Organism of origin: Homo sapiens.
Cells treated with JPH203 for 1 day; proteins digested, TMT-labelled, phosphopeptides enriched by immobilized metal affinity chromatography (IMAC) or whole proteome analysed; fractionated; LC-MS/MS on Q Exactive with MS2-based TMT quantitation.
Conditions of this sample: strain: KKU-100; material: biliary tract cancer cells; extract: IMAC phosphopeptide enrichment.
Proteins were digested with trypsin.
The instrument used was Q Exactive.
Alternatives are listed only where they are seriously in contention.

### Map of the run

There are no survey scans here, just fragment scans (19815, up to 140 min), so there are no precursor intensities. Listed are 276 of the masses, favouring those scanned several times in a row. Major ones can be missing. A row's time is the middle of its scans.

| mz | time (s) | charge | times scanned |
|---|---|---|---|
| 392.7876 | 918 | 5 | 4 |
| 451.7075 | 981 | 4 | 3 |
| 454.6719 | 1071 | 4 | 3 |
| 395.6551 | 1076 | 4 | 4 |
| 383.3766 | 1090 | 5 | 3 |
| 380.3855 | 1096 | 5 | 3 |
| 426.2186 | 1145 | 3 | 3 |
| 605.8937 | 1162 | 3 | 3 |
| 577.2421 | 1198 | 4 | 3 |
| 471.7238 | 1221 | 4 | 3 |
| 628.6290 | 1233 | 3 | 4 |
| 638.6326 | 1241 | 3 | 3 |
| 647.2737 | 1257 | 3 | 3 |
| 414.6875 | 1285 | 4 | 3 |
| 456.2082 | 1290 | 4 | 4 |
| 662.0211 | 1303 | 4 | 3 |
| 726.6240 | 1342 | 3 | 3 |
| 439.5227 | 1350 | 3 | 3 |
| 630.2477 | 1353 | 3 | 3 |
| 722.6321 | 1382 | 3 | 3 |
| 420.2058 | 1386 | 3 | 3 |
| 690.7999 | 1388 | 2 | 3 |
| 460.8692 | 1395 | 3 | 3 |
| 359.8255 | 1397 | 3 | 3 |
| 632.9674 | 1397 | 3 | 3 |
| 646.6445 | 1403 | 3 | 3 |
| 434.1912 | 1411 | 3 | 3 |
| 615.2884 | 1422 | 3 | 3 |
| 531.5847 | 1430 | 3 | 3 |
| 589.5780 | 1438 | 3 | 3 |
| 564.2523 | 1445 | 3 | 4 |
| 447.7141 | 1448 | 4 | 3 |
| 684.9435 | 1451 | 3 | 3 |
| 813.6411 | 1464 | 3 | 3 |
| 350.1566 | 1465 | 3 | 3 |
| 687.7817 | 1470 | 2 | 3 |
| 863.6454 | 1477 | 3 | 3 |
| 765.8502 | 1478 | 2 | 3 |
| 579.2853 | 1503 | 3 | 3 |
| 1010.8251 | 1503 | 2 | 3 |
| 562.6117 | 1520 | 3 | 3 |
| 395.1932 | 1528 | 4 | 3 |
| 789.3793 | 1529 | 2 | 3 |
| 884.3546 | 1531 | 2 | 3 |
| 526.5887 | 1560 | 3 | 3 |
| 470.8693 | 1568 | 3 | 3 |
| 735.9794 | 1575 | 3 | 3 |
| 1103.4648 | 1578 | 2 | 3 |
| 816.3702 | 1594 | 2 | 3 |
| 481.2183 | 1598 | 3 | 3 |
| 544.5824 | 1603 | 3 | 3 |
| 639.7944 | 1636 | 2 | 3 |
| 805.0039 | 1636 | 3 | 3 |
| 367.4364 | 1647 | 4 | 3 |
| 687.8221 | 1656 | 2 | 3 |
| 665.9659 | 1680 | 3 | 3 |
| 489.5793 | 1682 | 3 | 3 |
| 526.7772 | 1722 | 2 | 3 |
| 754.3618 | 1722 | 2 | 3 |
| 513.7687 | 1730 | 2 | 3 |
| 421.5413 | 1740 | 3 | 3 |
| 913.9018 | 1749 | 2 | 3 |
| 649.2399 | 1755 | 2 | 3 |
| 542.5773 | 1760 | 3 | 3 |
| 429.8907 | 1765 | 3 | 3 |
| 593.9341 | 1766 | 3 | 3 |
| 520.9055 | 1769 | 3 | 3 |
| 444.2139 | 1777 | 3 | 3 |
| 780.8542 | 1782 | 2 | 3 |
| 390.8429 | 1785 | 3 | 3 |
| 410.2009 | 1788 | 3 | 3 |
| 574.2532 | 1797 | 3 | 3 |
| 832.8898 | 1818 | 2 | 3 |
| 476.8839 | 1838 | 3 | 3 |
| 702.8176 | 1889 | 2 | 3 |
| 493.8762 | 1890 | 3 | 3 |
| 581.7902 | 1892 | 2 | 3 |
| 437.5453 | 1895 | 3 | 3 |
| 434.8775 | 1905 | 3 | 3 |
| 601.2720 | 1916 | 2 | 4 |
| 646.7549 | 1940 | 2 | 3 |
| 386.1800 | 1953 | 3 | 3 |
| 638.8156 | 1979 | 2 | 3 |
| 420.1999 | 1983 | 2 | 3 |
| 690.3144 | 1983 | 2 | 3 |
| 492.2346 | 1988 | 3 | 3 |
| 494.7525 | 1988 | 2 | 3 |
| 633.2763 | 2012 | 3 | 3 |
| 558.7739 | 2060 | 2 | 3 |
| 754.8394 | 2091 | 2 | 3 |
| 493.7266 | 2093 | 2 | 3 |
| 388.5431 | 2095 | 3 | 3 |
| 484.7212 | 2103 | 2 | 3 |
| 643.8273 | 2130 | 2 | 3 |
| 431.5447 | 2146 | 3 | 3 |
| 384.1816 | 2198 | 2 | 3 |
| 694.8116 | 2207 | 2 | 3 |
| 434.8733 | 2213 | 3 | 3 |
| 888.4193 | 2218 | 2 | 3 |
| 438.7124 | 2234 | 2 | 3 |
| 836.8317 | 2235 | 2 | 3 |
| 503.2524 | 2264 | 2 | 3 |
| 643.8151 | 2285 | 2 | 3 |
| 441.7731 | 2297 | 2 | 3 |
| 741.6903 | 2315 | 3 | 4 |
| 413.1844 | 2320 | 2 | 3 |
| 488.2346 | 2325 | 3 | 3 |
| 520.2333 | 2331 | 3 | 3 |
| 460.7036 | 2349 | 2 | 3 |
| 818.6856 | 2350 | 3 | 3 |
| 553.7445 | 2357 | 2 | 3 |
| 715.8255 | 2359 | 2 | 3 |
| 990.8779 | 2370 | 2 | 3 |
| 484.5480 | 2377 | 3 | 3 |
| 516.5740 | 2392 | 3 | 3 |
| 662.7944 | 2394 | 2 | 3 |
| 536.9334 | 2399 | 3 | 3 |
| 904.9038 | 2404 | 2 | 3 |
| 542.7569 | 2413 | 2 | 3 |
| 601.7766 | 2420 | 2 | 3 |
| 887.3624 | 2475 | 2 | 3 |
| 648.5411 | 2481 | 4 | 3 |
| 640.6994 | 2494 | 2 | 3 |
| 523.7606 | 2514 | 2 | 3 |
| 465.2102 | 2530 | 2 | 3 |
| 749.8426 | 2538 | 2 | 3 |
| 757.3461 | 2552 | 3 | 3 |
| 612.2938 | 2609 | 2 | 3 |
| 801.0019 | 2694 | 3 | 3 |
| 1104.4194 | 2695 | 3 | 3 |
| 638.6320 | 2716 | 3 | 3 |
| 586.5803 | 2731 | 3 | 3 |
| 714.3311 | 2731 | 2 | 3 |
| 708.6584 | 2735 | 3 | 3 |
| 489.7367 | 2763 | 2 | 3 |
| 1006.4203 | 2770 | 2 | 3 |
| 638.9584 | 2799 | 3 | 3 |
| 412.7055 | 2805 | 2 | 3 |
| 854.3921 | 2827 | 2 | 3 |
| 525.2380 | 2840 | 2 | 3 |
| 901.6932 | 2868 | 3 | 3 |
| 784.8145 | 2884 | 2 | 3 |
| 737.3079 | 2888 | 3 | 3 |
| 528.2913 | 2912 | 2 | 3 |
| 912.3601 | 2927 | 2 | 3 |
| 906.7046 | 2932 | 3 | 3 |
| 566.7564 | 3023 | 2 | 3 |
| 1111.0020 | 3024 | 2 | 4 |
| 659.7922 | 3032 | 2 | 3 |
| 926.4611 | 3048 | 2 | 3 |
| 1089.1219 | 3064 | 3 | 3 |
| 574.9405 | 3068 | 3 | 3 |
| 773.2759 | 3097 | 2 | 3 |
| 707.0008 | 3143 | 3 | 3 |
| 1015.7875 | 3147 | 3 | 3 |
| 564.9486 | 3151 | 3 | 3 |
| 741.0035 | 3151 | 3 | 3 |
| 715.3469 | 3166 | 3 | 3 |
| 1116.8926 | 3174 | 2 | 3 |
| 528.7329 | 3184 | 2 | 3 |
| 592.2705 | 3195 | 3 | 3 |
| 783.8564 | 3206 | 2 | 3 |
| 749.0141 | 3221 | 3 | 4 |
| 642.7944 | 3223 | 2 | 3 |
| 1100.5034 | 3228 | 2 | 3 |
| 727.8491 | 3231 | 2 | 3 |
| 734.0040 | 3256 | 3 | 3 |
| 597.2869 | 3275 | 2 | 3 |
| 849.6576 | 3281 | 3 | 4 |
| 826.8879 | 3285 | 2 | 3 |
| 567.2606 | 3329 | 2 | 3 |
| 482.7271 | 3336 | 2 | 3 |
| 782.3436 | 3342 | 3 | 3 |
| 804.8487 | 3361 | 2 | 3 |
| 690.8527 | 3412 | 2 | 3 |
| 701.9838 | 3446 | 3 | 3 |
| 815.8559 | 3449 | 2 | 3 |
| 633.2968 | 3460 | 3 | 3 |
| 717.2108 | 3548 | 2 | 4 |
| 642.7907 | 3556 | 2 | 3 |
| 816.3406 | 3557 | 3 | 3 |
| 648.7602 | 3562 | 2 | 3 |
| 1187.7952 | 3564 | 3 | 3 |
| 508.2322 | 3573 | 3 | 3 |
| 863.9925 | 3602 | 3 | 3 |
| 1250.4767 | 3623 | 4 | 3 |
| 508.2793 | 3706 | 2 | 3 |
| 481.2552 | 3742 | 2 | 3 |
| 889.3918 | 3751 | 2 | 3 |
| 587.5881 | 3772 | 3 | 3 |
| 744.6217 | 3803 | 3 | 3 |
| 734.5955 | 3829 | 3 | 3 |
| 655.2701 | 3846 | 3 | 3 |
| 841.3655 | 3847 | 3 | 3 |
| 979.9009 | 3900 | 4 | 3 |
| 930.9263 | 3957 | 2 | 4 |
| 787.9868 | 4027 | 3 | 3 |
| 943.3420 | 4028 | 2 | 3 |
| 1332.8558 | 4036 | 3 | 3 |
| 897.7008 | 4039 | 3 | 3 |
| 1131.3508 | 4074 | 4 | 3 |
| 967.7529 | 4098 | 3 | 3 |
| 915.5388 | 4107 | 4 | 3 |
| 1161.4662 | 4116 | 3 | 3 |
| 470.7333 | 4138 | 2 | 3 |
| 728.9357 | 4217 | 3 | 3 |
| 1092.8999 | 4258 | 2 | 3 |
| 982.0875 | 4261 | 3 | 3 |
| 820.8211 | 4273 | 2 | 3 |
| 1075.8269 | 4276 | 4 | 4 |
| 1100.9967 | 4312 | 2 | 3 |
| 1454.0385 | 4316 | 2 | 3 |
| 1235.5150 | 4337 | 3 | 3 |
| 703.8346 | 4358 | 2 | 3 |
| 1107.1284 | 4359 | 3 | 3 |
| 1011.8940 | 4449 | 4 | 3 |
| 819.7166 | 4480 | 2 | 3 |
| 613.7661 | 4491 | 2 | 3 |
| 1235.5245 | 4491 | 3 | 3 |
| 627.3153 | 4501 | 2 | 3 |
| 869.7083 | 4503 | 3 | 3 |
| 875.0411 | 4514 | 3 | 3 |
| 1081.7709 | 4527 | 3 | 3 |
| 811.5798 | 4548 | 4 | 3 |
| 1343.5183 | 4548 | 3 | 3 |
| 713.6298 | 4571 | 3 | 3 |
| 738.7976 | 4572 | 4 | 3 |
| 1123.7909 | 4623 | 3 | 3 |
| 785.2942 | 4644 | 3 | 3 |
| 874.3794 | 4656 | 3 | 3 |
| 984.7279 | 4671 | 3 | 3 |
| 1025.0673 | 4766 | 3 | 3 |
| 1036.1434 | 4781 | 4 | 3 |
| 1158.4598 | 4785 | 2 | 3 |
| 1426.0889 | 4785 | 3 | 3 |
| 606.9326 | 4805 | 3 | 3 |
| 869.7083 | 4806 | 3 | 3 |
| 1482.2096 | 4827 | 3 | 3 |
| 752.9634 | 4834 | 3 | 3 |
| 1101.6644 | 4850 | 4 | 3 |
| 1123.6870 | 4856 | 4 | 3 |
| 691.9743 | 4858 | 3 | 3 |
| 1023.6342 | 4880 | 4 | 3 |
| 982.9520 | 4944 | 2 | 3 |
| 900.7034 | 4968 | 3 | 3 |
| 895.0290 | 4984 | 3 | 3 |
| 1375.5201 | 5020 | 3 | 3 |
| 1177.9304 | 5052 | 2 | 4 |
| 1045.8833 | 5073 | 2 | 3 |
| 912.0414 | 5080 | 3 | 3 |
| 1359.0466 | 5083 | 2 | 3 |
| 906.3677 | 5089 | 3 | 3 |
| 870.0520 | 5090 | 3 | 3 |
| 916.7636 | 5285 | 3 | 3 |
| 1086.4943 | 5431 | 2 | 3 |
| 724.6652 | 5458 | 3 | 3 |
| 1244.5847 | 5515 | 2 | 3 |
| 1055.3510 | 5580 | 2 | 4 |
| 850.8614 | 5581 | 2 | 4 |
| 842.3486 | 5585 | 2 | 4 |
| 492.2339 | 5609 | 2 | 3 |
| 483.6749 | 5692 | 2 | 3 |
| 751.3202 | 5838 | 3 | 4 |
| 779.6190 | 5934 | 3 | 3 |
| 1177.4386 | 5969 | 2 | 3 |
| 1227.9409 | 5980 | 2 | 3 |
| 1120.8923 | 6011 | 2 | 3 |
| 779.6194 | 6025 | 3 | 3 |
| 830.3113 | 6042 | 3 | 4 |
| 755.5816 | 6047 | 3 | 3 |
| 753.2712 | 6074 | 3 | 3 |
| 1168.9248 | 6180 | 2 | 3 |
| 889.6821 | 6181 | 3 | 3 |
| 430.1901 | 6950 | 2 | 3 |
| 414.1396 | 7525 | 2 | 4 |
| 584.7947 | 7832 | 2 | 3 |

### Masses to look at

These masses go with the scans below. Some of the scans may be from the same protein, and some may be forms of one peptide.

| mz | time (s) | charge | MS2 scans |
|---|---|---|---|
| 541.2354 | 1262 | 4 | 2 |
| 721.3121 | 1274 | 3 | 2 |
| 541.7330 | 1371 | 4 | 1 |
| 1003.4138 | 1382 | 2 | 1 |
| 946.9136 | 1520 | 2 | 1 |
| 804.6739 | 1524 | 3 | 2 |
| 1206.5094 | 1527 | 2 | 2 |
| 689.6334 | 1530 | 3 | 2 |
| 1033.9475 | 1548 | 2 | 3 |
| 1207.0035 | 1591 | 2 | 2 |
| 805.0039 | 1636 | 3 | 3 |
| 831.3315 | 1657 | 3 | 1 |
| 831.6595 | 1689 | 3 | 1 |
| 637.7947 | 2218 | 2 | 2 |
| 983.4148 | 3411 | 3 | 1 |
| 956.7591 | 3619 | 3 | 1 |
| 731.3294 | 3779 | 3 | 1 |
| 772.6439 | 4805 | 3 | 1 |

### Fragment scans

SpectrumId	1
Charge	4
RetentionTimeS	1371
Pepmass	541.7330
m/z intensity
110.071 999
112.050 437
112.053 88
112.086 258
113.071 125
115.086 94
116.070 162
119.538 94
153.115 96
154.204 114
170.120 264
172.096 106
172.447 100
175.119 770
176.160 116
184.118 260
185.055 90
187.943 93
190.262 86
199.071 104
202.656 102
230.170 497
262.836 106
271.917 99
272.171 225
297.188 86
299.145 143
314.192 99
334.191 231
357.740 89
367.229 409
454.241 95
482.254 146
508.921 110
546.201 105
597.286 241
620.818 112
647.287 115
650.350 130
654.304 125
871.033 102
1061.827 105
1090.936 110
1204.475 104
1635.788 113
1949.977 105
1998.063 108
Fragment annotation: y1 +R 175.119, y6++ 334.191, b1 +(tmt)-H 367.229, b1++ 184.118, b2 +D 482.254, b3 +D 597.286, b3++ 299.145, b4 +G 654.304, y2-NH3 314.192, y6-NH3 650.350, immonium H 110.071, immonium R-NH3 112.086, tag ion 230.170
Possible sequences: {"(tmt)-HDDGT(ph)QSDSEN(deam)AGAHRR as its M+1 isotope": "40%", "(tmt)-HDDGTQS(ph)DSENAGAHRR as its M+2 isotope": "10%", "(tmt)-HDDGTQSDS(ph)ENAGAHRR as its M+2 isotope": "5%"}
Source protein: Centrosomal protein of 170 kDa (CEP170, Q5SW79), if the peptide is right

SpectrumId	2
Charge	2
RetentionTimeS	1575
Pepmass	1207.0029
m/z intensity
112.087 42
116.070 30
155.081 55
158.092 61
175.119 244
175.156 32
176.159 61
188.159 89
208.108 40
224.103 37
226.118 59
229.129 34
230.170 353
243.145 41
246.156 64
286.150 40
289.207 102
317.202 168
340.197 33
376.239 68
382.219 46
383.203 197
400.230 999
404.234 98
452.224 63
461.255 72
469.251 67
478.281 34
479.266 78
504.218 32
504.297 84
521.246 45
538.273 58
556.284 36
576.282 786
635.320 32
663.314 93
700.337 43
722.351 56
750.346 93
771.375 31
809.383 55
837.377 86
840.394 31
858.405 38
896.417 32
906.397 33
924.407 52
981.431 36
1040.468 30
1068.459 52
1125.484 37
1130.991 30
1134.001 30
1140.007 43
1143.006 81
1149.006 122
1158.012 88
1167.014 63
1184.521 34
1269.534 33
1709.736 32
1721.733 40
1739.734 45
Fragment annotation: y1 +R 175.119, y2 +A 246.156, y4 +PG 400.230, b1 +(tmt)-S 317.202, b2 +S 404.234, b3 +G 461.255, y1-NH3 158.092, y2-NH3 229.129, y3-NH3 286.150, y4-H2O 382.219, y4-NH3 383.203, y5-H3PO4 469.251, y6-H3PO4 556.284, y8-H3PO4 700.337, y9-H3PO4 771.375, y10-H3PO4 858.405, y21-H3PO4 1739.734, b8-NH3 906.397, a1 289.207, a2 376.239, int(PG) 155.081, int(PGA) 226.118, immonium R-NH3 112.087, tag ion 230.170
Possible sequences: {"(tmt)-SSGNSSSSGSGSGSTSAGSSS(ph)PGAR as its M+1 isotope": "90%"}
Source protein: Aspartyl/asparaginyl beta-hydroxylase (ASPH, Q12797)

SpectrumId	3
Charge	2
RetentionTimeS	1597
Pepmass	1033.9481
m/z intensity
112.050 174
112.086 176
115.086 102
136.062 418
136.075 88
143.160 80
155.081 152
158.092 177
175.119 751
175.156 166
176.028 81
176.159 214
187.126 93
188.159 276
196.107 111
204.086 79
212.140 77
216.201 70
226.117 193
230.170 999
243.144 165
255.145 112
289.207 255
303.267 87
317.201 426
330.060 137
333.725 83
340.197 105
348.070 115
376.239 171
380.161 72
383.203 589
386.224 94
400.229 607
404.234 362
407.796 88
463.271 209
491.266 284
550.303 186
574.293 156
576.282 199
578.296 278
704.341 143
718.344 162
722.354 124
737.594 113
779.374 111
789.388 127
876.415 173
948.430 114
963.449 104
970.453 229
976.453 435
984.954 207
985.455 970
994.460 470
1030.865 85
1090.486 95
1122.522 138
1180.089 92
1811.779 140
Fragment annotation: y1 +R 175.119, y4 +PGA 400.229, y6 +SS 574.293, y8 +GS 718.344, y9 +A 789.388, y10 +S 876.415, b1 +(tmt)-S 317.201, b2 +S 404.234, b3 +S 491.266, b4 +S 578.296, b6 +GS 722.354, b7 +G 779.374, y1-NH3 158.092, y4-NH3 383.203, b2-H2O 386.224, b6-H2O 704.341, a1 289.207, a2 376.239, a3 463.271, a4 550.303, precursor-H3PO4++ 984.954, int(PG) 155.081, int(PGA) 226.117, immonium R-NH3 112.086, tag ion 230.170
Possible sequences: {"(tmt)-SSSSGSGS(ph)GSTSAGSSSPGAR": "55%", "(tmt)-SSSSGSGSGS(ph)TSAGSSSPGAR": "25%", "(tmt)-SSSSGSGSGST(ph)SAGSSSPGAR": "15%"}
Source protein: Aspartyl/asparaginyl beta-hydroxylase (ASPH, Q12797)

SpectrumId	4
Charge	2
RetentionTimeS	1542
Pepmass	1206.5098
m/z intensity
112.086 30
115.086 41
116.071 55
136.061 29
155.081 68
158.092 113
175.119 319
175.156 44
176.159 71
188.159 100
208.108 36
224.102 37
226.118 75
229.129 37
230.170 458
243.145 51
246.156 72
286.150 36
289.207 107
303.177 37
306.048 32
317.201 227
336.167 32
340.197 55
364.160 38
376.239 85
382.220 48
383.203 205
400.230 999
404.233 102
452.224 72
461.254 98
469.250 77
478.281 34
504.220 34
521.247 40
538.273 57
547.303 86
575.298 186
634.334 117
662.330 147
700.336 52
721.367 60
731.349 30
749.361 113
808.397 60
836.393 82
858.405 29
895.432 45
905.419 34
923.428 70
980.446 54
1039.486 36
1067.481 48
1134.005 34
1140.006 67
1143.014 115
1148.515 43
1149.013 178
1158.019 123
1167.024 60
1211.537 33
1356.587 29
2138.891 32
Fragment annotation: y1 +R 175.119, y2 +A 246.156, y3 +G 303.177, y4 +P 400.230, b1 +(tmt)-S 317.201, b2 +S 404.233, b3 +G 461.254, b4 +N 575.298, b5 +S 662.330, b6 +S 749.361, b7 +S 836.393, b8 +S 923.428, b9 +G 980.446, b10 +S 1067.481, b12 +GS 1211.537, y1-NH3 158.092, y2-NH3 229.129, y3-NH3 286.150, y4-H2O 382.220, y4-NH3 383.203, y5-H3PO4 469.250, y8-H3PO4 700.336, y10-H3PO4 858.405, b6-H2O 731.349, b8-H2O 905.419, a1 289.207, a2 376.239, a4 547.303, a5 634.334, a6 721.367, a7 808.397, a8 895.432, a10 1039.486, int(PG) 155.081, int(PGA) 226.118, immonium R-NH3 112.086, tag ion 230.170
Possible sequences: {"(tmt)-SSGNSSSSGSGSGSTSAGSSS(ph)PGAR": "95%"}
Source protein: Aspartyl/asparaginyl beta-hydroxylase (ASPH, Q12797)

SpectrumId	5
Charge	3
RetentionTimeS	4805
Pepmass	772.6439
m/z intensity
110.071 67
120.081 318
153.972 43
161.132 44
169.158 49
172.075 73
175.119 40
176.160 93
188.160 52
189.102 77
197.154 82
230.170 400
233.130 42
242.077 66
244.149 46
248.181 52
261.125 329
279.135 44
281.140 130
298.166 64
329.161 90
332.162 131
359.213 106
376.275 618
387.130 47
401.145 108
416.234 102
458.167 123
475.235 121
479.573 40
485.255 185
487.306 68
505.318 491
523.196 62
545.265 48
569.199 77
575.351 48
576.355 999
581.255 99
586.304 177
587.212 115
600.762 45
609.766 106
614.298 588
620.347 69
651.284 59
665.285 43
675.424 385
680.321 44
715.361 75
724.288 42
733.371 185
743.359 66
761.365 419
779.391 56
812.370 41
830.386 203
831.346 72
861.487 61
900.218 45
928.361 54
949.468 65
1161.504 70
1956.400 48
Fragment annotation: y1 +K(tmt) 376.275, y2 +E 505.318, y3 +A 576.355, y4 +V 675.424, y6 +GE 861.487, b1 +(tmt)-E 359.213, b2 +G 416.234, y2-H2O 487.306, b3-H3PO4 485.255, b4-H3PO4 614.298, b5-H3PO4 761.365, b6-H3PO4 928.361, immonium F 120.081, tag ion 230.170
Possible sequences: {"(tmt)-EGS(ph)EFS(ph)FS(ph)DGEVAEK(tmt)": "98%"}
Source protein: Serine/threonine-protein kinase RIO2 (RIOK2, Q9BVS4)

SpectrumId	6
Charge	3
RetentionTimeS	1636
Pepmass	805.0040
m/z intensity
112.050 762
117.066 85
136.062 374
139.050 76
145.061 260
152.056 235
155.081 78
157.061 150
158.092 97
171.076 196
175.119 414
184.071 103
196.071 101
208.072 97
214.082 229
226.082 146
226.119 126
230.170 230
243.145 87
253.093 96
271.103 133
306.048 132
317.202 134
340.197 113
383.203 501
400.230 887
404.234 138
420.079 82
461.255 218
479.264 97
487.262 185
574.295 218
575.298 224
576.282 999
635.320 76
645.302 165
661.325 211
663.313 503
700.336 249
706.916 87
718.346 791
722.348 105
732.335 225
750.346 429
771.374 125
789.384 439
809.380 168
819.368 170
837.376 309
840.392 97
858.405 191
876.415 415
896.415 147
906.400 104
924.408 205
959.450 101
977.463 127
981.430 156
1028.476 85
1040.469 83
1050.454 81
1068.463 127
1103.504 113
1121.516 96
Against scan 4, the neutral mass is about 0.99 Da heavier. The peaks in common include scan 4's b1, b2, b3, y1 and y4. Moved by the same mass: scan 4's b4 to 576.282.
Fragment annotation: y1 +R 175.119, y4 +PGA 400.230, y5 +S 487.262, y6 +S 574.295, y7 +S 661.325, y8 +G 718.346, y9 +A 789.384, y10 +S 876.415, y11 +T 977.463, y13 +GS 1121.516, b1 +(tmt)-S 317.202, b2 +S 404.234, b3 +G 461.255, b4 +N(deam) 576.282, y1-NH3 158.092, y4-NH3 383.203, y8-H2O 700.336, y9-H2O 771.374, y10-H2O 858.405, y11-H2O 959.450, y13-H2O 1103.504, b5-H3PO4 645.302, b6-H3PO4 732.335, b7-H3PO4 819.368, b8-H3PO4 906.400, b10-H3PO4 1050.454, int(SG-CO) 117.066, int(SG) 145.061, int(PG) 155.081, int(PGA) 226.119, tag ion 230.170
Possible sequences: {"(tmt)-SSGN(deam)S(ph)SSSGSGSGSTSAGSSSPGAR": "90%"}
Source protein: Aspartyl/asparaginyl beta-hydroxylase (ASPH, Q12797)

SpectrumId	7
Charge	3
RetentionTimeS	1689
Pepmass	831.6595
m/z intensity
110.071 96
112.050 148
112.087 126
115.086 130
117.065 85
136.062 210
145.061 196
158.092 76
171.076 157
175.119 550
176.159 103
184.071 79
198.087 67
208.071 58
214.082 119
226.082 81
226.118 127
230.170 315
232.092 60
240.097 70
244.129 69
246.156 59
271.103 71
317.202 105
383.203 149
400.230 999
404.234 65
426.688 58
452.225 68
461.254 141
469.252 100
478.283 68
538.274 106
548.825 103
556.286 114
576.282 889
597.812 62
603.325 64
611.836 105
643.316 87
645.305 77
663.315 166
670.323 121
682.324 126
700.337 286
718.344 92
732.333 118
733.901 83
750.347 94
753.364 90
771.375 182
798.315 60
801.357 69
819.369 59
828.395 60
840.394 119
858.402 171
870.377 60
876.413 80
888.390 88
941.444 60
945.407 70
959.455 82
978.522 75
Compared with scan 6, this peptide measures about 79.97 Da heavier. Recurring here: scan 6's b1, b2, b3, b4, y1 and y4. Moved by the same mass: that scan's y8 to 798.315.
Fragment annotation: y1 +R 175.119, y2 +A 246.156, y4 +PG 400.230, y8 798.315, b1 +(tmt)-S 317.202, b2 +S 404.234, b3 +G 461.254, b4 +N(deam) 576.282, y1-NH3 158.092, y4-NH3 383.203, y5-H2O 469.252, y6-H2O 556.286, y7-H3PO4 643.316, y8-H3PO4 700.337, y9-H3PO4 771.375, y10-H3PO4 858.402, y11-H3PO4 959.455, b5-H3PO4 645.305, b6-H3PO4 732.333, b7-H3PO4 819.369, int(SG-CO) 117.065, int(SG) 145.061, int(SSG-H2O) 214.082, int(PGA) 226.118, int(SSG) 232.092, immonium R-NH3 112.087, tag ion 230.170
Possible sequences: {"(tmt)-SSGN(deam)S(ph)SSSGSGSGSTSAGS(ph)SSPGAR": "90%"}
Source protein: Aspartyl/asparaginyl beta-hydroxylase (ASPH, Q12797)

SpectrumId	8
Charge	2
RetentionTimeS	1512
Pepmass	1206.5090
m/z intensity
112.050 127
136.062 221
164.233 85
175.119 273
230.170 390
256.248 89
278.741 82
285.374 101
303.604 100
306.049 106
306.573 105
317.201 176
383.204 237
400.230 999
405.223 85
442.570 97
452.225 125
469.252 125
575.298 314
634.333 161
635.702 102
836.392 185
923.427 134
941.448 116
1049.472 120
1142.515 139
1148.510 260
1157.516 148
The same precursor as scan 4. Shared peaks include scan 4's b1, b4, b7, b8, y1 and y4.
Fragment annotation: y1 +R 175.119, y4 +PGA 400.230, b1 +(tmt)-S 317.201, b4 +SGN 575.298, b7 +SSS 836.392, b8 +S 923.427, y4-NH3 383.204, y5-H3PO4 469.252, b10-H2O 1049.472, precursor-H3PO4++ 1157.516, tag ion 230.170
Possible sequences: {"(tmt)-SSGNSSSSGSGSGSTSAGSSS(ph)PGAR": "70%", "(tmt)-SSGNSSSSGS(ph)GSGSTSAGSSSPGAR": "5%"}
Source protein: Aspartyl/asparaginyl beta-hydroxylase (ASPH, Q12797), if the peptide is right

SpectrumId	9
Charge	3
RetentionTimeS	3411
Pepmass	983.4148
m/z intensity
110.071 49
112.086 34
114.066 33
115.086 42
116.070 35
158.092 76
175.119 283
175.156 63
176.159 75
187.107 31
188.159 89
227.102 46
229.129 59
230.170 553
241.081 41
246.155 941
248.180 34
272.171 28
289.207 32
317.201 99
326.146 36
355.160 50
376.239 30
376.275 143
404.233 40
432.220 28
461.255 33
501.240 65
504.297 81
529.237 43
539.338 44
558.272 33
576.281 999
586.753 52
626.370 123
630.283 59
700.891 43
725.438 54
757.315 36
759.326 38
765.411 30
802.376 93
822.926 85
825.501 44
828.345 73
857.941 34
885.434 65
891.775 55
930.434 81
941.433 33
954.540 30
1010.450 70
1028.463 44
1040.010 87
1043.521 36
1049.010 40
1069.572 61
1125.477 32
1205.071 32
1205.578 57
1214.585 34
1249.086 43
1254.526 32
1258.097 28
Fragment annotation: y1 +R 175.119, y2 +A 246.155, y4 +AD 432.220, b1 +(tmt)-S 317.201, b2 +S 404.233, b3 +G 461.255, b4 +D 576.281, b6 +PE 802.376, b7 +Q 930.434, b8 +I 1043.521, b9++ +K(tmt) 700.891, b10++ +E 765.411, b11++ +D 822.926, y1-NH3 158.092, y2-NH3 229.129, y5-H3PO4 501.240, y6-H3PO4 630.283, y7-H3PO4 759.326, b4-H2O 558.272, a1 289.207, a2 376.239, int(PE) 227.102, int(PEQ) 355.160, int(PEQIK(tmt)) 825.501, int(PEQIK(tmt)E) 954.540, immonium R-NH3 112.086, tag ion 230.170
Possible sequences: {"(tmt)-SSGDPEQIK(tmt)EDS(ph)LS(ph)EES(ph)ADAR": "95%"}
Source protein: Serine/threonine-protein kinase RIO2 (RIOK2, Q9BVS4)

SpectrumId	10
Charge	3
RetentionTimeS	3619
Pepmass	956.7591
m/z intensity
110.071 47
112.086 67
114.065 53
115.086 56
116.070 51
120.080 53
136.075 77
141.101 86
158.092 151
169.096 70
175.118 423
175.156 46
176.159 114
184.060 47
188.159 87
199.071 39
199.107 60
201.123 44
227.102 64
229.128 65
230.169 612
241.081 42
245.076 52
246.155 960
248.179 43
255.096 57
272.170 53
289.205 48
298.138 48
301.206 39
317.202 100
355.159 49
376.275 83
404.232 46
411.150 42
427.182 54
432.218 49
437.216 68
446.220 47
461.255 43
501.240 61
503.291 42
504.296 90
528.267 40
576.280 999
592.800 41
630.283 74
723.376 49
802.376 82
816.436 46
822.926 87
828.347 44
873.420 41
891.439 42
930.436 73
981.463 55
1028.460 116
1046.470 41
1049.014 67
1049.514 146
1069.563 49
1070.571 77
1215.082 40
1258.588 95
Compared with scan 9, the neutral mass is about 79.97 Da lighter. Shared peaks include that scan's b3, b4, b6, b7, b11++, y1, y2 and y4.
Fragment annotation: y1 +R 175.118, y2 +A 246.155, y4 +AD 432.218, b1 +(tmt)-S 317.202, b2 +S 404.232, b3 +G 461.255, b4 +D 576.280, b6 +PE 802.376, b7 +Q 930.436, b11++ 822.926, y1-NH3 158.092, y2-NH3 229.128, y5-H3PO4 501.240, y6-H3PO4 630.283, a1 289.205, int(PE-CO) 199.107, int(SL) 201.123, int(PE) 227.102, int(ED) 245.076, int(PEQ) 355.159, immonium R-NH3 112.086, tag ion 230.169
Possible sequences: {"(tmt)-SSGDPEQIK(tmt)EDSLS(ph)EES(ph)ADAR": "55%", "(tmt)-SSGDPEQIK(tmt)EDS(ph)LSEES(ph)ADAR": "45%"}
Source protein: Serine/threonine-protein kinase RIO2 (RIOK2, Q9BVS4)

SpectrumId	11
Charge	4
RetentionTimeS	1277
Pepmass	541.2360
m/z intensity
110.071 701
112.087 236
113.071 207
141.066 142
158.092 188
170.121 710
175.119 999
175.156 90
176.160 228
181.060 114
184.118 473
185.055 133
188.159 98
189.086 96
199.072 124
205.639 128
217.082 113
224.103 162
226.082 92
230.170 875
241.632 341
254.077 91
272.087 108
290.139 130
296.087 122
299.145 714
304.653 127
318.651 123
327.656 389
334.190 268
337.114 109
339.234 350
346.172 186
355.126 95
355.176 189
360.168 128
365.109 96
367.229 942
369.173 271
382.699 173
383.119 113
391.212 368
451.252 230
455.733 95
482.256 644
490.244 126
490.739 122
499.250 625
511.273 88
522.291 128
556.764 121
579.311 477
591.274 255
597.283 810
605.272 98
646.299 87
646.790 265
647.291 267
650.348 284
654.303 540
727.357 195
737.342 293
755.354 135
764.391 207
Fragment annotation: y1 +R 175.119, y6++ 334.190, y7++ +N 391.212, y8++ +E 455.733, y9++ +S 499.250, y10++ +D 556.764, b1 +(tmt)-H 367.229, b1++ 184.118, b2 +D 482.256, b2++ 241.632, b3 +D 597.283, b3++ 299.145, b4 +G 654.303, b4++ 327.656, b5 +T 755.354, y1-NH3 158.092, y3-NH3 451.252, y4-NH3 522.291, y5-NH3 579.311, y6-NH3 650.348, y7-NH3 764.391, y7-NH3++ 382.699, y9-H2O++ 490.244, y9-NH3++ 490.739, y11-H3PO4++ 591.274, b3-H2O++ 290.139, b4-H2O++ 318.651, b5-H2O 737.342, b5-H2O++ 369.173, a1 339.234, a5 727.357, int(SE-CO) 189.086, int(SE-H2O) 199.072, int(SE) 217.082, immonium H 110.071, immonium R-NH3 112.087, tag ion 230.170
Possible sequences: {"(tmt)-HDDGTQS(ph)DSENAGAHRR": "85%", "(tmt)-HDDGTQSDS(ph)ENAGAHRR": "10%"}
Source protein: Centrosomal protein of 170 kDa (CEP170, Q5SW79)

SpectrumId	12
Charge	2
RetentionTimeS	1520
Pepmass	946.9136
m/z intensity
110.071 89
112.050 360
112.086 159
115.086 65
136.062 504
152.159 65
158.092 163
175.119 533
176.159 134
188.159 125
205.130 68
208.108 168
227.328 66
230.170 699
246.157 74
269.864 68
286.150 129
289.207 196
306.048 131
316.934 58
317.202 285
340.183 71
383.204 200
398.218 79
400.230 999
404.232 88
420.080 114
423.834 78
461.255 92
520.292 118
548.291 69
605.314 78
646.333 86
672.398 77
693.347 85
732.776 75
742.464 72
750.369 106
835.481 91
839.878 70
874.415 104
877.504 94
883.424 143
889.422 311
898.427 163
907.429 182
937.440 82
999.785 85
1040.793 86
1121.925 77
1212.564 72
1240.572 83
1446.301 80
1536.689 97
Against scan 4, this peptide measures about 519.19 Da lighter. Shared peaks include scan 4's b1, b2, b3, y1, y2 and y4. Moved by the same mass: scan 4's b10 to 548.291 (b4 here).
Fragment annotation: y1 +R 175.119, y2 +A 246.157, y4 +PG 400.230, b1 +(tmt)-S 317.202, b2 +S 404.232, b3 +G 461.255, b4 +S 548.291, b5 +G 605.314, b9 937.440, y1-NH3 158.092, y3-NH3 286.150, y4-NH3 383.204, a1 289.207, a4 520.292, immonium R-NH3 112.086, tag ion 230.170
Possible sequences: {"(tmt)-SSGSGSGSTSAGSSS(ph)PGAR": "55%", "(tmt)-SSGSGSGSTS(ph)AGSSSPGAR": "15%", "(tmt)-SSGSGSGSTSAGS(ph)SSPGAR": "10%", "(tmt)-SSGSGS(ph)GSTSAGSSSPGAR": "5%"}
Source protein: Aspartyl/asparaginyl beta-hydroxylase (ASPH, Q12797)

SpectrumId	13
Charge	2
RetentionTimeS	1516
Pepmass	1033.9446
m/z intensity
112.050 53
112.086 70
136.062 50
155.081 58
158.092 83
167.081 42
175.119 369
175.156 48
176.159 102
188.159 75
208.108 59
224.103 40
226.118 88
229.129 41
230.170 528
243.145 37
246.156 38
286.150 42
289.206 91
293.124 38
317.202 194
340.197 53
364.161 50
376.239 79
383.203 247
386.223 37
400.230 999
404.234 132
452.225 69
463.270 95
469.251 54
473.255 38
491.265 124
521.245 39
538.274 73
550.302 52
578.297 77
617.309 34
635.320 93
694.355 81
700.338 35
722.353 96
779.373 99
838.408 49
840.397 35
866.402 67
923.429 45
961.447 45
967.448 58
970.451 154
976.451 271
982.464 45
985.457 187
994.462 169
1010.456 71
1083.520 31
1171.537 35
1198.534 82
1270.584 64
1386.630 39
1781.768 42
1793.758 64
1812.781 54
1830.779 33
Against scan 4, the neutral mass is about 345.13 Da lighter. The peaks in common include scan 4's b1, b2, y1, y2 and y4. Shifted by that mass: scan 4's b7 to 491.265 (b3 here), b8 to 578.297 (b4 here), b9 to 635.320 (b5 here), b10 to 722.353 (b6 here), b12 to 866.402 (b8 here).
Fragment annotation: y1 +R 175.119, y2 +A 246.156, y4 +PG 400.230, b1 +(tmt)-S 317.202, b2 +S 404.234, b3 +S 491.265, b4 +S 578.297, b5 +G 635.320, b6 +S 722.353, b7 +G 779.373, b8 +S 866.402, b9 +G 923.429, b10 +S 1010.456, b12 +TS 1198.534, y1-NH3 158.092, y2-NH3 229.129, y3-NH3 286.150, y4-NH3 383.203, y5-H3PO4 469.251, y8-H3PO4 700.338, b2-H2O 386.223, b3-H2O 473.255, b5-H2O 617.309, a1 289.206, a2 376.239, a3 463.270, a4 550.302, a6 694.355, a8 838.408, a10 982.464, int(PG) 155.081, int(PGA) 226.118, immonium R-NH3 112.086, tag ion 230.170
Possible sequences: {"(tmt)-SSSSGSGSGSTSAGSSS(ph)PGAR": "95%"}
Source protein: Aspartyl/asparaginyl beta-hydroxylase (ASPH, Q12797)

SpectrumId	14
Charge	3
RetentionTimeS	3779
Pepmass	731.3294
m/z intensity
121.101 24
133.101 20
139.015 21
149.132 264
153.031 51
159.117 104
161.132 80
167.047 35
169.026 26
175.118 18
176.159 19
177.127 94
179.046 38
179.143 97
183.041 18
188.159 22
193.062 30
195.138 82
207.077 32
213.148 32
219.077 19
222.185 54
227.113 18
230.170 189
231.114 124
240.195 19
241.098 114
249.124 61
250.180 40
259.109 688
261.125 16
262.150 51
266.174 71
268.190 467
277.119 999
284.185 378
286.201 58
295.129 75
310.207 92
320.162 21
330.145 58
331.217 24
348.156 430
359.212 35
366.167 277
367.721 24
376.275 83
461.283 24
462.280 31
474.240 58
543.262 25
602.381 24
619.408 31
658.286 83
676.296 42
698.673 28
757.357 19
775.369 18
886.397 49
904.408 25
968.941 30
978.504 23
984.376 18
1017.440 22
Fragment annotation: y1 +K(tmt) 376.275, y3 +SR 619.408, y3++ 310.207, y4++ +D 367.721, y6 +ED 978.504, b1 +(tmt)-E 359.212, b2 +D 474.240, b6 984.376, y3-NH3 602.381, b3-H3PO4 543.262, b4-H3PO4 658.286, b5-H3PO4 757.357, b6-H3PO4 886.397, b7-H3PO4 1017.440, a1 331.217, precursor-H3PO4+++ 698.673, tag ion 230.170
Possible sequences: {"(tmt)-EDS(ph)DVEMVEDDSRK(tmt)": "90%"}
Source protein: DNA mismatch repair protein Mlh1 (MLH1, P40692)

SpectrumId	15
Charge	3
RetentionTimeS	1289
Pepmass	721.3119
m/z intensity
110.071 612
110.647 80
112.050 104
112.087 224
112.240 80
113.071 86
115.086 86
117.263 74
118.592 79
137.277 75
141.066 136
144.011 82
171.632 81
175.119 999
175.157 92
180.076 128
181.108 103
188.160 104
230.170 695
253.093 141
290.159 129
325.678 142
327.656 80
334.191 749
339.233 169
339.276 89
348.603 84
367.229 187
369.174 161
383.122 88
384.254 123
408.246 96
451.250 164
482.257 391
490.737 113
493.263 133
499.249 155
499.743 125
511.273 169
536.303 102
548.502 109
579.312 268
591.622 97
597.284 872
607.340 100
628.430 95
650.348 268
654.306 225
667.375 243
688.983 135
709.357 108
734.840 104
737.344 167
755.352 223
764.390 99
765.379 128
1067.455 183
The same neutral mass as scan 11, in a different charge state and at about the same time. The peaks in common include scan 11's b2, b3, b4, b4++, b5, y1, y6++ and y9++.
Fragment annotation: y1 +R 175.119, y6 667.375, y6++ 334.191, y9++ +SEN 499.249, b1 +(tmt)-H 367.229, b2 +D 482.257, b3 +D 597.284, b4 +G 654.306, b4++ 327.656, b5 +T 755.352, y3-NH3 451.250, y5-NH3 579.312, y5-NH3++ 290.159, y6-NH3 650.348, y6-NH3++ 325.678, y7-NH3 764.390, y9-NH3++ 490.737, b5-H2O 737.344, b5-H2O++ 369.174, b8-H3PO4 1067.455, a1 339.233, immonium H 110.071, immonium R-NH3 112.087, tag ion 230.170
Possible sequences: {"(tmt)-HDDGTQS(ph)DSENAGAHRR": "75%", "(tmt)-HDDGT(ph)QSDSENAGAHRR": "20%"}
Source protein: Centrosomal protein of 170 kDa (CEP170, Q5SW79)

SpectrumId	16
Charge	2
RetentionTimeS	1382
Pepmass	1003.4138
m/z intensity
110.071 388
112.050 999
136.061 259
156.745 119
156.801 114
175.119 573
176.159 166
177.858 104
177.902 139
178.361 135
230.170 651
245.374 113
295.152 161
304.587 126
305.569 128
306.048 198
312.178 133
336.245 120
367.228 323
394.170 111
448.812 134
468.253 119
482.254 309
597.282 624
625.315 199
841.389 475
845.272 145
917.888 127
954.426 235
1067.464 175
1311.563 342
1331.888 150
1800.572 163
Fragment annotation: y1 +R 175.119, y2 +H 312.178, y6 625.315, y8 +SE 841.389, b1 +(tmt)-H 367.228, b2 +D 482.254, b3 +D 597.282, y2-NH3 295.152, y13-H3PO4 1311.563, b8-H3PO4 1067.464, precursor-H3PO4++ 954.426, immonium H 110.071, tag ion 230.170
Possible sequences: {"(tmt)-HDDGT(ph)QSDSENAGAHR": "45%", "(tmt)-HDDGTQS(ph)DSENAGAHR": "45%"}
Source protein: Centrosomal protein of 170 kDa (CEP170, Q5SW79)

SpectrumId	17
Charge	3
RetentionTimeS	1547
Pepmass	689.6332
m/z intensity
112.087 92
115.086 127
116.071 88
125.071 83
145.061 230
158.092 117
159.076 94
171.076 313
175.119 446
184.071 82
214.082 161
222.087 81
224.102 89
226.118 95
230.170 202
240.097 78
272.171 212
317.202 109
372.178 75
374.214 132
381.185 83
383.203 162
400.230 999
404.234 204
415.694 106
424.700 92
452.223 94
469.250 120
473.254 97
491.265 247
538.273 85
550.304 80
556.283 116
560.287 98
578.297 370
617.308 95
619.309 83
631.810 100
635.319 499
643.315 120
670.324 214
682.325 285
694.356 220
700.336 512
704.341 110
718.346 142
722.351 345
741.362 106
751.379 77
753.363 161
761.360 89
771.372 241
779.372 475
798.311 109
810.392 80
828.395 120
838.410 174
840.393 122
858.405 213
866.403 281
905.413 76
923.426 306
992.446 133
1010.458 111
The same neutral mass as scan 13, at another charge. Shared peaks include that scan's b5, b6, b7, b8, b9, b10, y1 and y4.
Fragment annotation: y1 +R 175.119, y4 +PGA 400.230, y8 798.311, b1 +(tmt)-S 317.202, b2 +S 404.234, b3 +S 491.265, b4 +S 578.297, b5 +G 635.319, b6 +S 722.351, b7 +G 779.372, b8 +S 866.403, b9 +G 923.426, b10 +S 1010.458, y1-NH3 158.092, y4-NH3 383.203, y5-H3PO4 469.250, y6-H3PO4 556.283, y7-H3PO4 643.315, y8-H3PO4 700.336, y9-H3PO4 771.372, y10-H3PO4 858.405, b3-H2O 473.254, b4-H2O 560.287, b5-H2O 617.308, b6-H2O 704.341, b7-H2O 761.360, b9-H2O 905.413, b10-H2O 992.446, a4 550.304, a6 694.356, a7 751.379, a8 838.410, int(SG) 145.061, int(SA) 159.076, int(PGA) 226.118, immonium R-NH3 112.087, tag ion 230.170
Possible sequences: {"(tmt)-SSSSGSGSGSTSAGSSS(ph)PGAR": "95%"}
Source protein: Aspartyl/asparaginyl beta-hydroxylase (ASPH, Q12797)

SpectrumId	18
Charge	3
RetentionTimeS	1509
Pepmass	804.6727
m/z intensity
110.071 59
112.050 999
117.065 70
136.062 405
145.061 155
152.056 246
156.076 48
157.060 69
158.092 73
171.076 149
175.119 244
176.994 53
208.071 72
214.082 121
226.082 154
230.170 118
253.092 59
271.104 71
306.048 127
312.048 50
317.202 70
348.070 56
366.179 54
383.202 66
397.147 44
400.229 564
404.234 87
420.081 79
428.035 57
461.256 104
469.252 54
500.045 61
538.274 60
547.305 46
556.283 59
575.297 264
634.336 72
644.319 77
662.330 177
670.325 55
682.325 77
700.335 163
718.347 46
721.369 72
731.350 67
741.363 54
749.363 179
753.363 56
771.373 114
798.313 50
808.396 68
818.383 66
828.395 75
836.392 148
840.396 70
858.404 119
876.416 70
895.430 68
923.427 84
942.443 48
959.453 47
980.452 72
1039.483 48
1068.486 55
The same neutral mass as scan 4, in a different charge state. Shared peaks include that scan's b4, b5, b6, b7, b8, b9, y1 and y4.
Fragment annotation: y1 +R 175.119, y4 +PGA 400.229, y8 798.313, b1 +(tmt)-S 317.202, b2 +S 404.234, b3 +G 461.256, b4 +N 575.297, b5 +S 662.330, b6 +S 749.363, b7 +S 836.392, b8 +S 923.427, b9 +G 980.452, y1-NH3 158.092, y4-NH3 383.202, y5-H3PO4 469.252, y6-H3PO4 556.283, y8-H3PO4 700.335, y9-H3PO4 771.373, y10-H3PO4 858.404, y11-H3PO4 959.453, b5-H2O 644.319, b6-H2O 731.350, b7-H2O 818.383, a4 547.305, a5 634.336, a6 721.369, a7 808.396, a8 895.430, int(SG-CO) 117.065, int(SG) 145.061, tag ion 230.170
Possible sequences: {"(tmt)-SSGNSSSSGSGSGSTSAGSSS(ph)PGAR": "95%"}
Source protein: Aspartyl/asparaginyl beta-hydroxylase (ASPH, Q12797)

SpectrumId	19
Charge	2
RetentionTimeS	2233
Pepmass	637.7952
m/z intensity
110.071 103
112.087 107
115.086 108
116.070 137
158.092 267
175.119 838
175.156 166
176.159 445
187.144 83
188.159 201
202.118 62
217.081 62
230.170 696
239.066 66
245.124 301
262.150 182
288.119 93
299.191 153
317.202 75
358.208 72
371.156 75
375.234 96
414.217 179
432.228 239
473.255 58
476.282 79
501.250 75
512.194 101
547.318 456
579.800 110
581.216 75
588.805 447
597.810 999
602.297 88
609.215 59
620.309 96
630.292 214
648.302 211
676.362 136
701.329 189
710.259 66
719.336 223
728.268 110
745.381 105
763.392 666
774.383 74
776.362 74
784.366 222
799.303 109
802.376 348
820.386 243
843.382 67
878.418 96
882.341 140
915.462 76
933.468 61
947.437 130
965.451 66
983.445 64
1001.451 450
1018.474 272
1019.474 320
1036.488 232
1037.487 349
Fragment annotation: y1 +R 175.119, y2 +S 262.150, y3 +I 375.234, y4 +T 476.282, y5 +A 547.318, y6 +E 676.362, y7 +S 763.392, y8 +D 878.418, b2 +(tmt)-S(ph)D 512.194, b4 +SE 728.268, b5 +A 799.303, y1-NH3 158.092, y2-NH3 245.124, y3-NH3 358.208, y7-H2O 745.381, b2-H3PO4 414.217, b3-H3PO4 501.250, b3-H2O 581.216, b4-H3PO4 630.292, b4-H2O 710.259, b5-H3PO4 701.329, b6-H3PO4 802.376, b6-H2O 882.341, b7-H3PO4 915.462, precursor-H3PO4++ 588.805, int(SE) 217.081, int(SEA) 288.119, immonium R-NH3 112.087, tag ion 230.170
Possible sequences: {"(tmt)-S(ph)DSEATISR": "98%"}
Source protein: Centrosomal protein of 170 kDa (CEP170, Q5SW79)

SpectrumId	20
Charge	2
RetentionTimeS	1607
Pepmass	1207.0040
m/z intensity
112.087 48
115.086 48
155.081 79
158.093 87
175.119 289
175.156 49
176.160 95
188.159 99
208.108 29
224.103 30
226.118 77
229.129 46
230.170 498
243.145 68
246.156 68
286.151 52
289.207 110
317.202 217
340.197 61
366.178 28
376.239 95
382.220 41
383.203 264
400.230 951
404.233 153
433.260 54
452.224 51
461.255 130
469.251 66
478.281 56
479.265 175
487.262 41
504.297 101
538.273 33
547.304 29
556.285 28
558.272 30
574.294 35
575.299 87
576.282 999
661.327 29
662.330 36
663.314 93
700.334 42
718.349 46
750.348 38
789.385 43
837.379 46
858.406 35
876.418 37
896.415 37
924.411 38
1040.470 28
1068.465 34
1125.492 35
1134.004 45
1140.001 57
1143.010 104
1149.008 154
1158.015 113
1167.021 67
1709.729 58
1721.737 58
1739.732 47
The same neutral mass as scan 6, in a different charge state and at about the same time. A modification may sit on another residue here, which would move the fragments between the two sites. Recurring here: that scan's y1, y4, y5, y6, y7, y8, y9 and y10.
Fragment annotation: y1 +R 175.119, y2 +A 246.156, y4 +PG 400.230, y5 +S 487.262, y6 +S 574.294, y7 +S 661.327, y8 +G 718.349, y9 +A 789.385, y10 +S 876.418, b1 +(tmt)-S 317.202, b2 +S 404.233, b3 +G 461.255, b4 +N(deam) 576.282, b5 +S 663.314, y1-NH3 158.093, y2-NH3 229.129, y3-NH3 286.151, y4-H2O 382.220, y4-NH3 383.203, y5-H2O 469.251, y6-H2O 556.285, y8-H2O 700.334, y10-H2O 858.406, y21-H3PO4 1739.732, b4-H2O 558.272, a1 289.207, a2 376.239, a3 433.260, precursor-H3PO4++ 1158.015, int(PG) 155.081, int(PGA) 226.118, immonium R-NH3 112.087, tag ion 230.170
Possible sequences: {"(tmt)-SSGN(deam)SS(ph)SSGSGSGSTSAGSSSPGAR": "80%"}
Source protein: Aspartyl/asparaginyl beta-hydroxylase (ASPH, Q12797), if the peptide is right

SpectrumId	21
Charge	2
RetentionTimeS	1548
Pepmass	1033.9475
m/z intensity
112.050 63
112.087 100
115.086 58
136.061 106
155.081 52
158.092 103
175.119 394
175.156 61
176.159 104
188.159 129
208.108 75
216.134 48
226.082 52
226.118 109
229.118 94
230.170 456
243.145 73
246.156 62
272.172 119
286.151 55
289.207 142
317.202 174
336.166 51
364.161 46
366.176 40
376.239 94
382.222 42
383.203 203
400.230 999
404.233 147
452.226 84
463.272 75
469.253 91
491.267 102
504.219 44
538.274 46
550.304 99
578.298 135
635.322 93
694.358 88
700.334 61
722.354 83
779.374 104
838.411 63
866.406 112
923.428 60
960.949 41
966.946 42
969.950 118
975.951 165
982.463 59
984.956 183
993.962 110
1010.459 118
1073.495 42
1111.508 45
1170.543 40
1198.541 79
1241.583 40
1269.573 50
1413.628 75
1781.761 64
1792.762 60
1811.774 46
The same neutral mass as scan 17, at another charge and at about the same time. The peaks in common include that scan's b5, b6, b7, b8, b9, b10, y1 and y4.
Fragment annotation: y1 +R 175.119, y2 +A 246.156, y4 +PG 400.230, b1 +(tmt)-S 317.202, b2 +S 404.233, b3 +S 491.267, b4 +S 578.298, b5 +G 635.322, b6 +S 722.354, b7 +G 779.374, b8 +S 866.406, b9 +G 923.428, b10 +S 1010.459, b11 +T 1111.508, b12 +S 1198.541, b13 +A 1269.573, b15 +GS 1413.628, y1-NH3 158.092, y3-NH3 286.151, y4-H2O 382.222, y4-NH3 383.203, y5-H3PO4 469.253, y8-H3PO4 700.334, a1 289.207, a2 376.239, a3 463.272, a4 550.304, a6 694.358, a8 838.411, a10 982.463, a12 1170.543, a13 1241.583, precursor-H3PO4++ 984.956, int(PG) 155.081, int(PGA) 226.118, immonium R-NH3 112.087, tag ion 230.170
Possible sequences: {"(tmt)-SSSSGSGSGSTSAGSSS(ph)PGAR": "98%"}
Source protein: Aspartyl/asparaginyl beta-hydroxylase (ASPH, Q12797)

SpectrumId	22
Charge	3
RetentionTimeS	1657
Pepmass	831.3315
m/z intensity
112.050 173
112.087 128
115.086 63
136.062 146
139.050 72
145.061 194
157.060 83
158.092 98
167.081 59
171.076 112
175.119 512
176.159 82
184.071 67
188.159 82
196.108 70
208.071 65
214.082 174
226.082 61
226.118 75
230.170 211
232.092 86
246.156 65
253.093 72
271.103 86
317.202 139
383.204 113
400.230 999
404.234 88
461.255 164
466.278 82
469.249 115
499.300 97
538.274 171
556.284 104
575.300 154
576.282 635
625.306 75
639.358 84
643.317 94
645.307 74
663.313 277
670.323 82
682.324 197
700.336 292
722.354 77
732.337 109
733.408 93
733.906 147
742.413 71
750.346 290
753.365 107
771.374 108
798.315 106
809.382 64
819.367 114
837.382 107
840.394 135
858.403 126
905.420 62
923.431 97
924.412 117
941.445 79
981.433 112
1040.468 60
Fragment annotation: y1 +R 175.119, y2 +A 246.156, y4 +PG 400.230, y8 798.315, b1 +(tmt)-S 317.202, b2 +S 404.234, b3 +G 461.255, b4 +N 575.300, b8 923.431, y1-NH3 158.092, y4-NH3 383.204, y5-H3PO4 469.249, y6-H3PO4 556.284, y7-H3PO4 643.317, y8-H3PO4 700.336, y9-H3PO4 771.374, y10-H3PO4 858.403, b5-NH3 645.307, b6-NH3 732.337, b7-NH3 819.367, b8-H2O 905.420, int(SG) 145.061, int(SSG-H2O) 214.082, int(PGA) 226.118, int(SSG) 232.092, immonium R-NH3 112.087, tag ion 230.170
Possible sequences: {"(tmt)-SSGNSSSSGSGSGST(ph)SAGSSS(ph)PGAR": "30%", "(tmt)-SSGNSSSSGSGSGS(ph)TSAGSSS(ph)PGAR": "20%", "(tmt)-SSGNSSSSGS(ph)GSGSTSAGSSS(ph)PGAR": "15%", "(tmt)-SSGNSSSSGSGS(ph)GSTSAGSSS(ph)PGAR": "15%"}
Source protein: Aspartyl/asparaginyl beta-hydroxylase (ASPH, Q12797), if the peptide is right

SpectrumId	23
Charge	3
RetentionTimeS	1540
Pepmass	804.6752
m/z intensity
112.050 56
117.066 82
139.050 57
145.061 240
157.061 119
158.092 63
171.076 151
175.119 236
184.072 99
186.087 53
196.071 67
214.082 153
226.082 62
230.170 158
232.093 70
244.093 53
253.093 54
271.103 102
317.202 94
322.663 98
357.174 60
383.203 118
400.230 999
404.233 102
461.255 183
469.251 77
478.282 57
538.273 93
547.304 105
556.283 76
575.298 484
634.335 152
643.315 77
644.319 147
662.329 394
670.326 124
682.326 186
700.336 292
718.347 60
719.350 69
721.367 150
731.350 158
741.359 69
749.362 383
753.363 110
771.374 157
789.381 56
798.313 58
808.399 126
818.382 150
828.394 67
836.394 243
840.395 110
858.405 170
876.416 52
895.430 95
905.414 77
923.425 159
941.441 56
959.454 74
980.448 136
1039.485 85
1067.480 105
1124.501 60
The same neutral mass as scan 4, in a different charge state and at about the same time. Shared peaks include scan 4's b5, b6, b7, b8, b9, b10, y1 and y4.
Fragment annotation: y1 +R 175.119, y4 +PGA 400.230, y8 798.313, b1 +(tmt)-S 317.202, b2 +S 404.233, b3 +G 461.255, b4 +N 575.298, b5 +S 662.329, b6 +S 749.362, b7 +S 836.394, b8 +S 923.425, b9 +G 980.448, b10 +S 1067.480, b11 +G 1124.501, y1-NH3 158.092, y4-NH3 383.203, y5-H3PO4 469.251, y6-H3PO4 556.283, y7-H3PO4 643.315, y8-H3PO4 700.336, y9-H3PO4 771.374, y10-H3PO4 858.405, y11-H3PO4 959.454, b5-H2O 644.319, b6-H2O 731.350, b7-H2O 818.382, b8-H2O 905.414, a4 547.304, a5 634.335, a6 721.367, a7 808.399, a8 895.430, a10 1039.485, int(SG-CO) 117.066, int(SG) 145.061, int(SSG-H2O) 214.082, int(SSG) 232.093, tag ion 230.170
Possible sequences: {"(tmt)-SSGNSSSSGSGSGSTSAGSSS(ph)PGAR": "95%"}
Source protein: Aspartyl/asparaginyl beta-hydroxylase (ASPH, Q12797)

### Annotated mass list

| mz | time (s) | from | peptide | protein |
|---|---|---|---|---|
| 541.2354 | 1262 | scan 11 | (tmt)-HDDGTQS(ph)DSENAGAHRR (site uncertain) | CEP170 |
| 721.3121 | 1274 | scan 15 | (tmt)-HDDGTQS(ph)DSENAGAHRR (site uncertain) | CEP170 |
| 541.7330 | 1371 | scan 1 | (tmt)-HDDGT(ph)QSDSEN(deam)AGAHRR as its M+1 isotope (only a guess) | CEP170, if the peptide is right |
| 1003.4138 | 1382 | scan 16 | (tmt)-HDDGT(ph)QSDSENAGAHR (site uncertain) | CEP170 |
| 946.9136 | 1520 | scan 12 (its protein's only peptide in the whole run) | (tmt)-SSGSGSGSTSAGSSS(ph)PGAR (site uncertain) | ASPH (rests on one peptide) |
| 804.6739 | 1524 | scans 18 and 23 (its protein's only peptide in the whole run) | (tmt)-SSGNSSSSGSGSGSTSAGSSS(ph)PGAR | ASPH (rests on one peptide) |
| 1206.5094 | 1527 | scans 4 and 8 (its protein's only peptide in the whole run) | (tmt)-SSGNSSSSGSGSGSTSAGSSS(ph)PGAR | ASPH (rests on one peptide) |
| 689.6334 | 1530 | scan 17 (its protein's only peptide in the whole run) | (tmt)-SSSSGSGSGSTSAGSSS(ph)PGAR | ASPH (rests on one peptide) |
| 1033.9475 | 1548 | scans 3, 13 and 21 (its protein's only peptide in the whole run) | (tmt)-SSSSGSGSGSTSAGSSS(ph)PGAR | ASPH (rests on one peptide) |
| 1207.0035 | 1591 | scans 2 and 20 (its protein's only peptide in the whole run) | (tmt)-SSGNSSSSGSGSGSTSAGSSS(ph)PGAR as its M+1 isotope | ASPH (rests on one peptide) |
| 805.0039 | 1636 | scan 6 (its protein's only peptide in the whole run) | (tmt)-SSGN(deam)S(ph)SSSGSGSGSTSAGSSSPGAR | ASPH (rests on one peptide) |
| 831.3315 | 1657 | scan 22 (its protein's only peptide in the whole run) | (tmt)-SSGNSSSSGSGSGST(ph)SAGSSS(ph)PGAR (only a guess) | ASPH, if the peptide is right (rests on one peptide) |
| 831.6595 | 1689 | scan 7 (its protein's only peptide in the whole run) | (tmt)-SSGN(deam)S(ph)SSSGSGSGSTSAGS(ph)SSPGAR | ASPH (rests on one peptide) |
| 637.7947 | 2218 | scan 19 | (tmt)-S(ph)DSEATISR | CEP170 |
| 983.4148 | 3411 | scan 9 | (tmt)-SSGDPEQIK(tmt)EDS(ph)LS(ph)EES(ph)ADAR | RIOK2 |
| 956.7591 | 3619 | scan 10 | (tmt)-SSGDPEQIK(tmt)EDSLS(ph)EES(ph)ADAR (site uncertain) | RIOK2 |
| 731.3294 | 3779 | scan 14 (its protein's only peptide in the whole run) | (tmt)-EDS(ph)DVEMVEDDSRK(tmt) | MLH1 (rests on one peptide) |
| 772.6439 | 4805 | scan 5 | (tmt)-EGS(ph)EFS(ph)FS(ph)DGEVAEK(tmt) | RIOK2 |

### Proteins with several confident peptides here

- Scans 2, 3, 4, 6, 7, 12, 13, 17, 18, 21 and 23: 3 peptides of Aspartyl/asparaginyl beta-hydroxylase (ASPH, Q12797). These scans cover residues 9-33 of its 758 residues. Scans 8, 20 and 22 may belong here too.
- Scans 5, 9 and 10: 2 peptides of Serine/threonine-protein kinase RIO2 (RIOK2, Q9BVS4). These scans cover residues 330-344 and 369-389 of its 552 residues.
- Scans 11, 15, 16 and 19: 3 peptides of Centrosomal protein of 170 kDa (CEP170, Q5SW79). These scans cover residues 373-389 and 1165-1173 of its 1584 residues. Scan 1 may belong here too.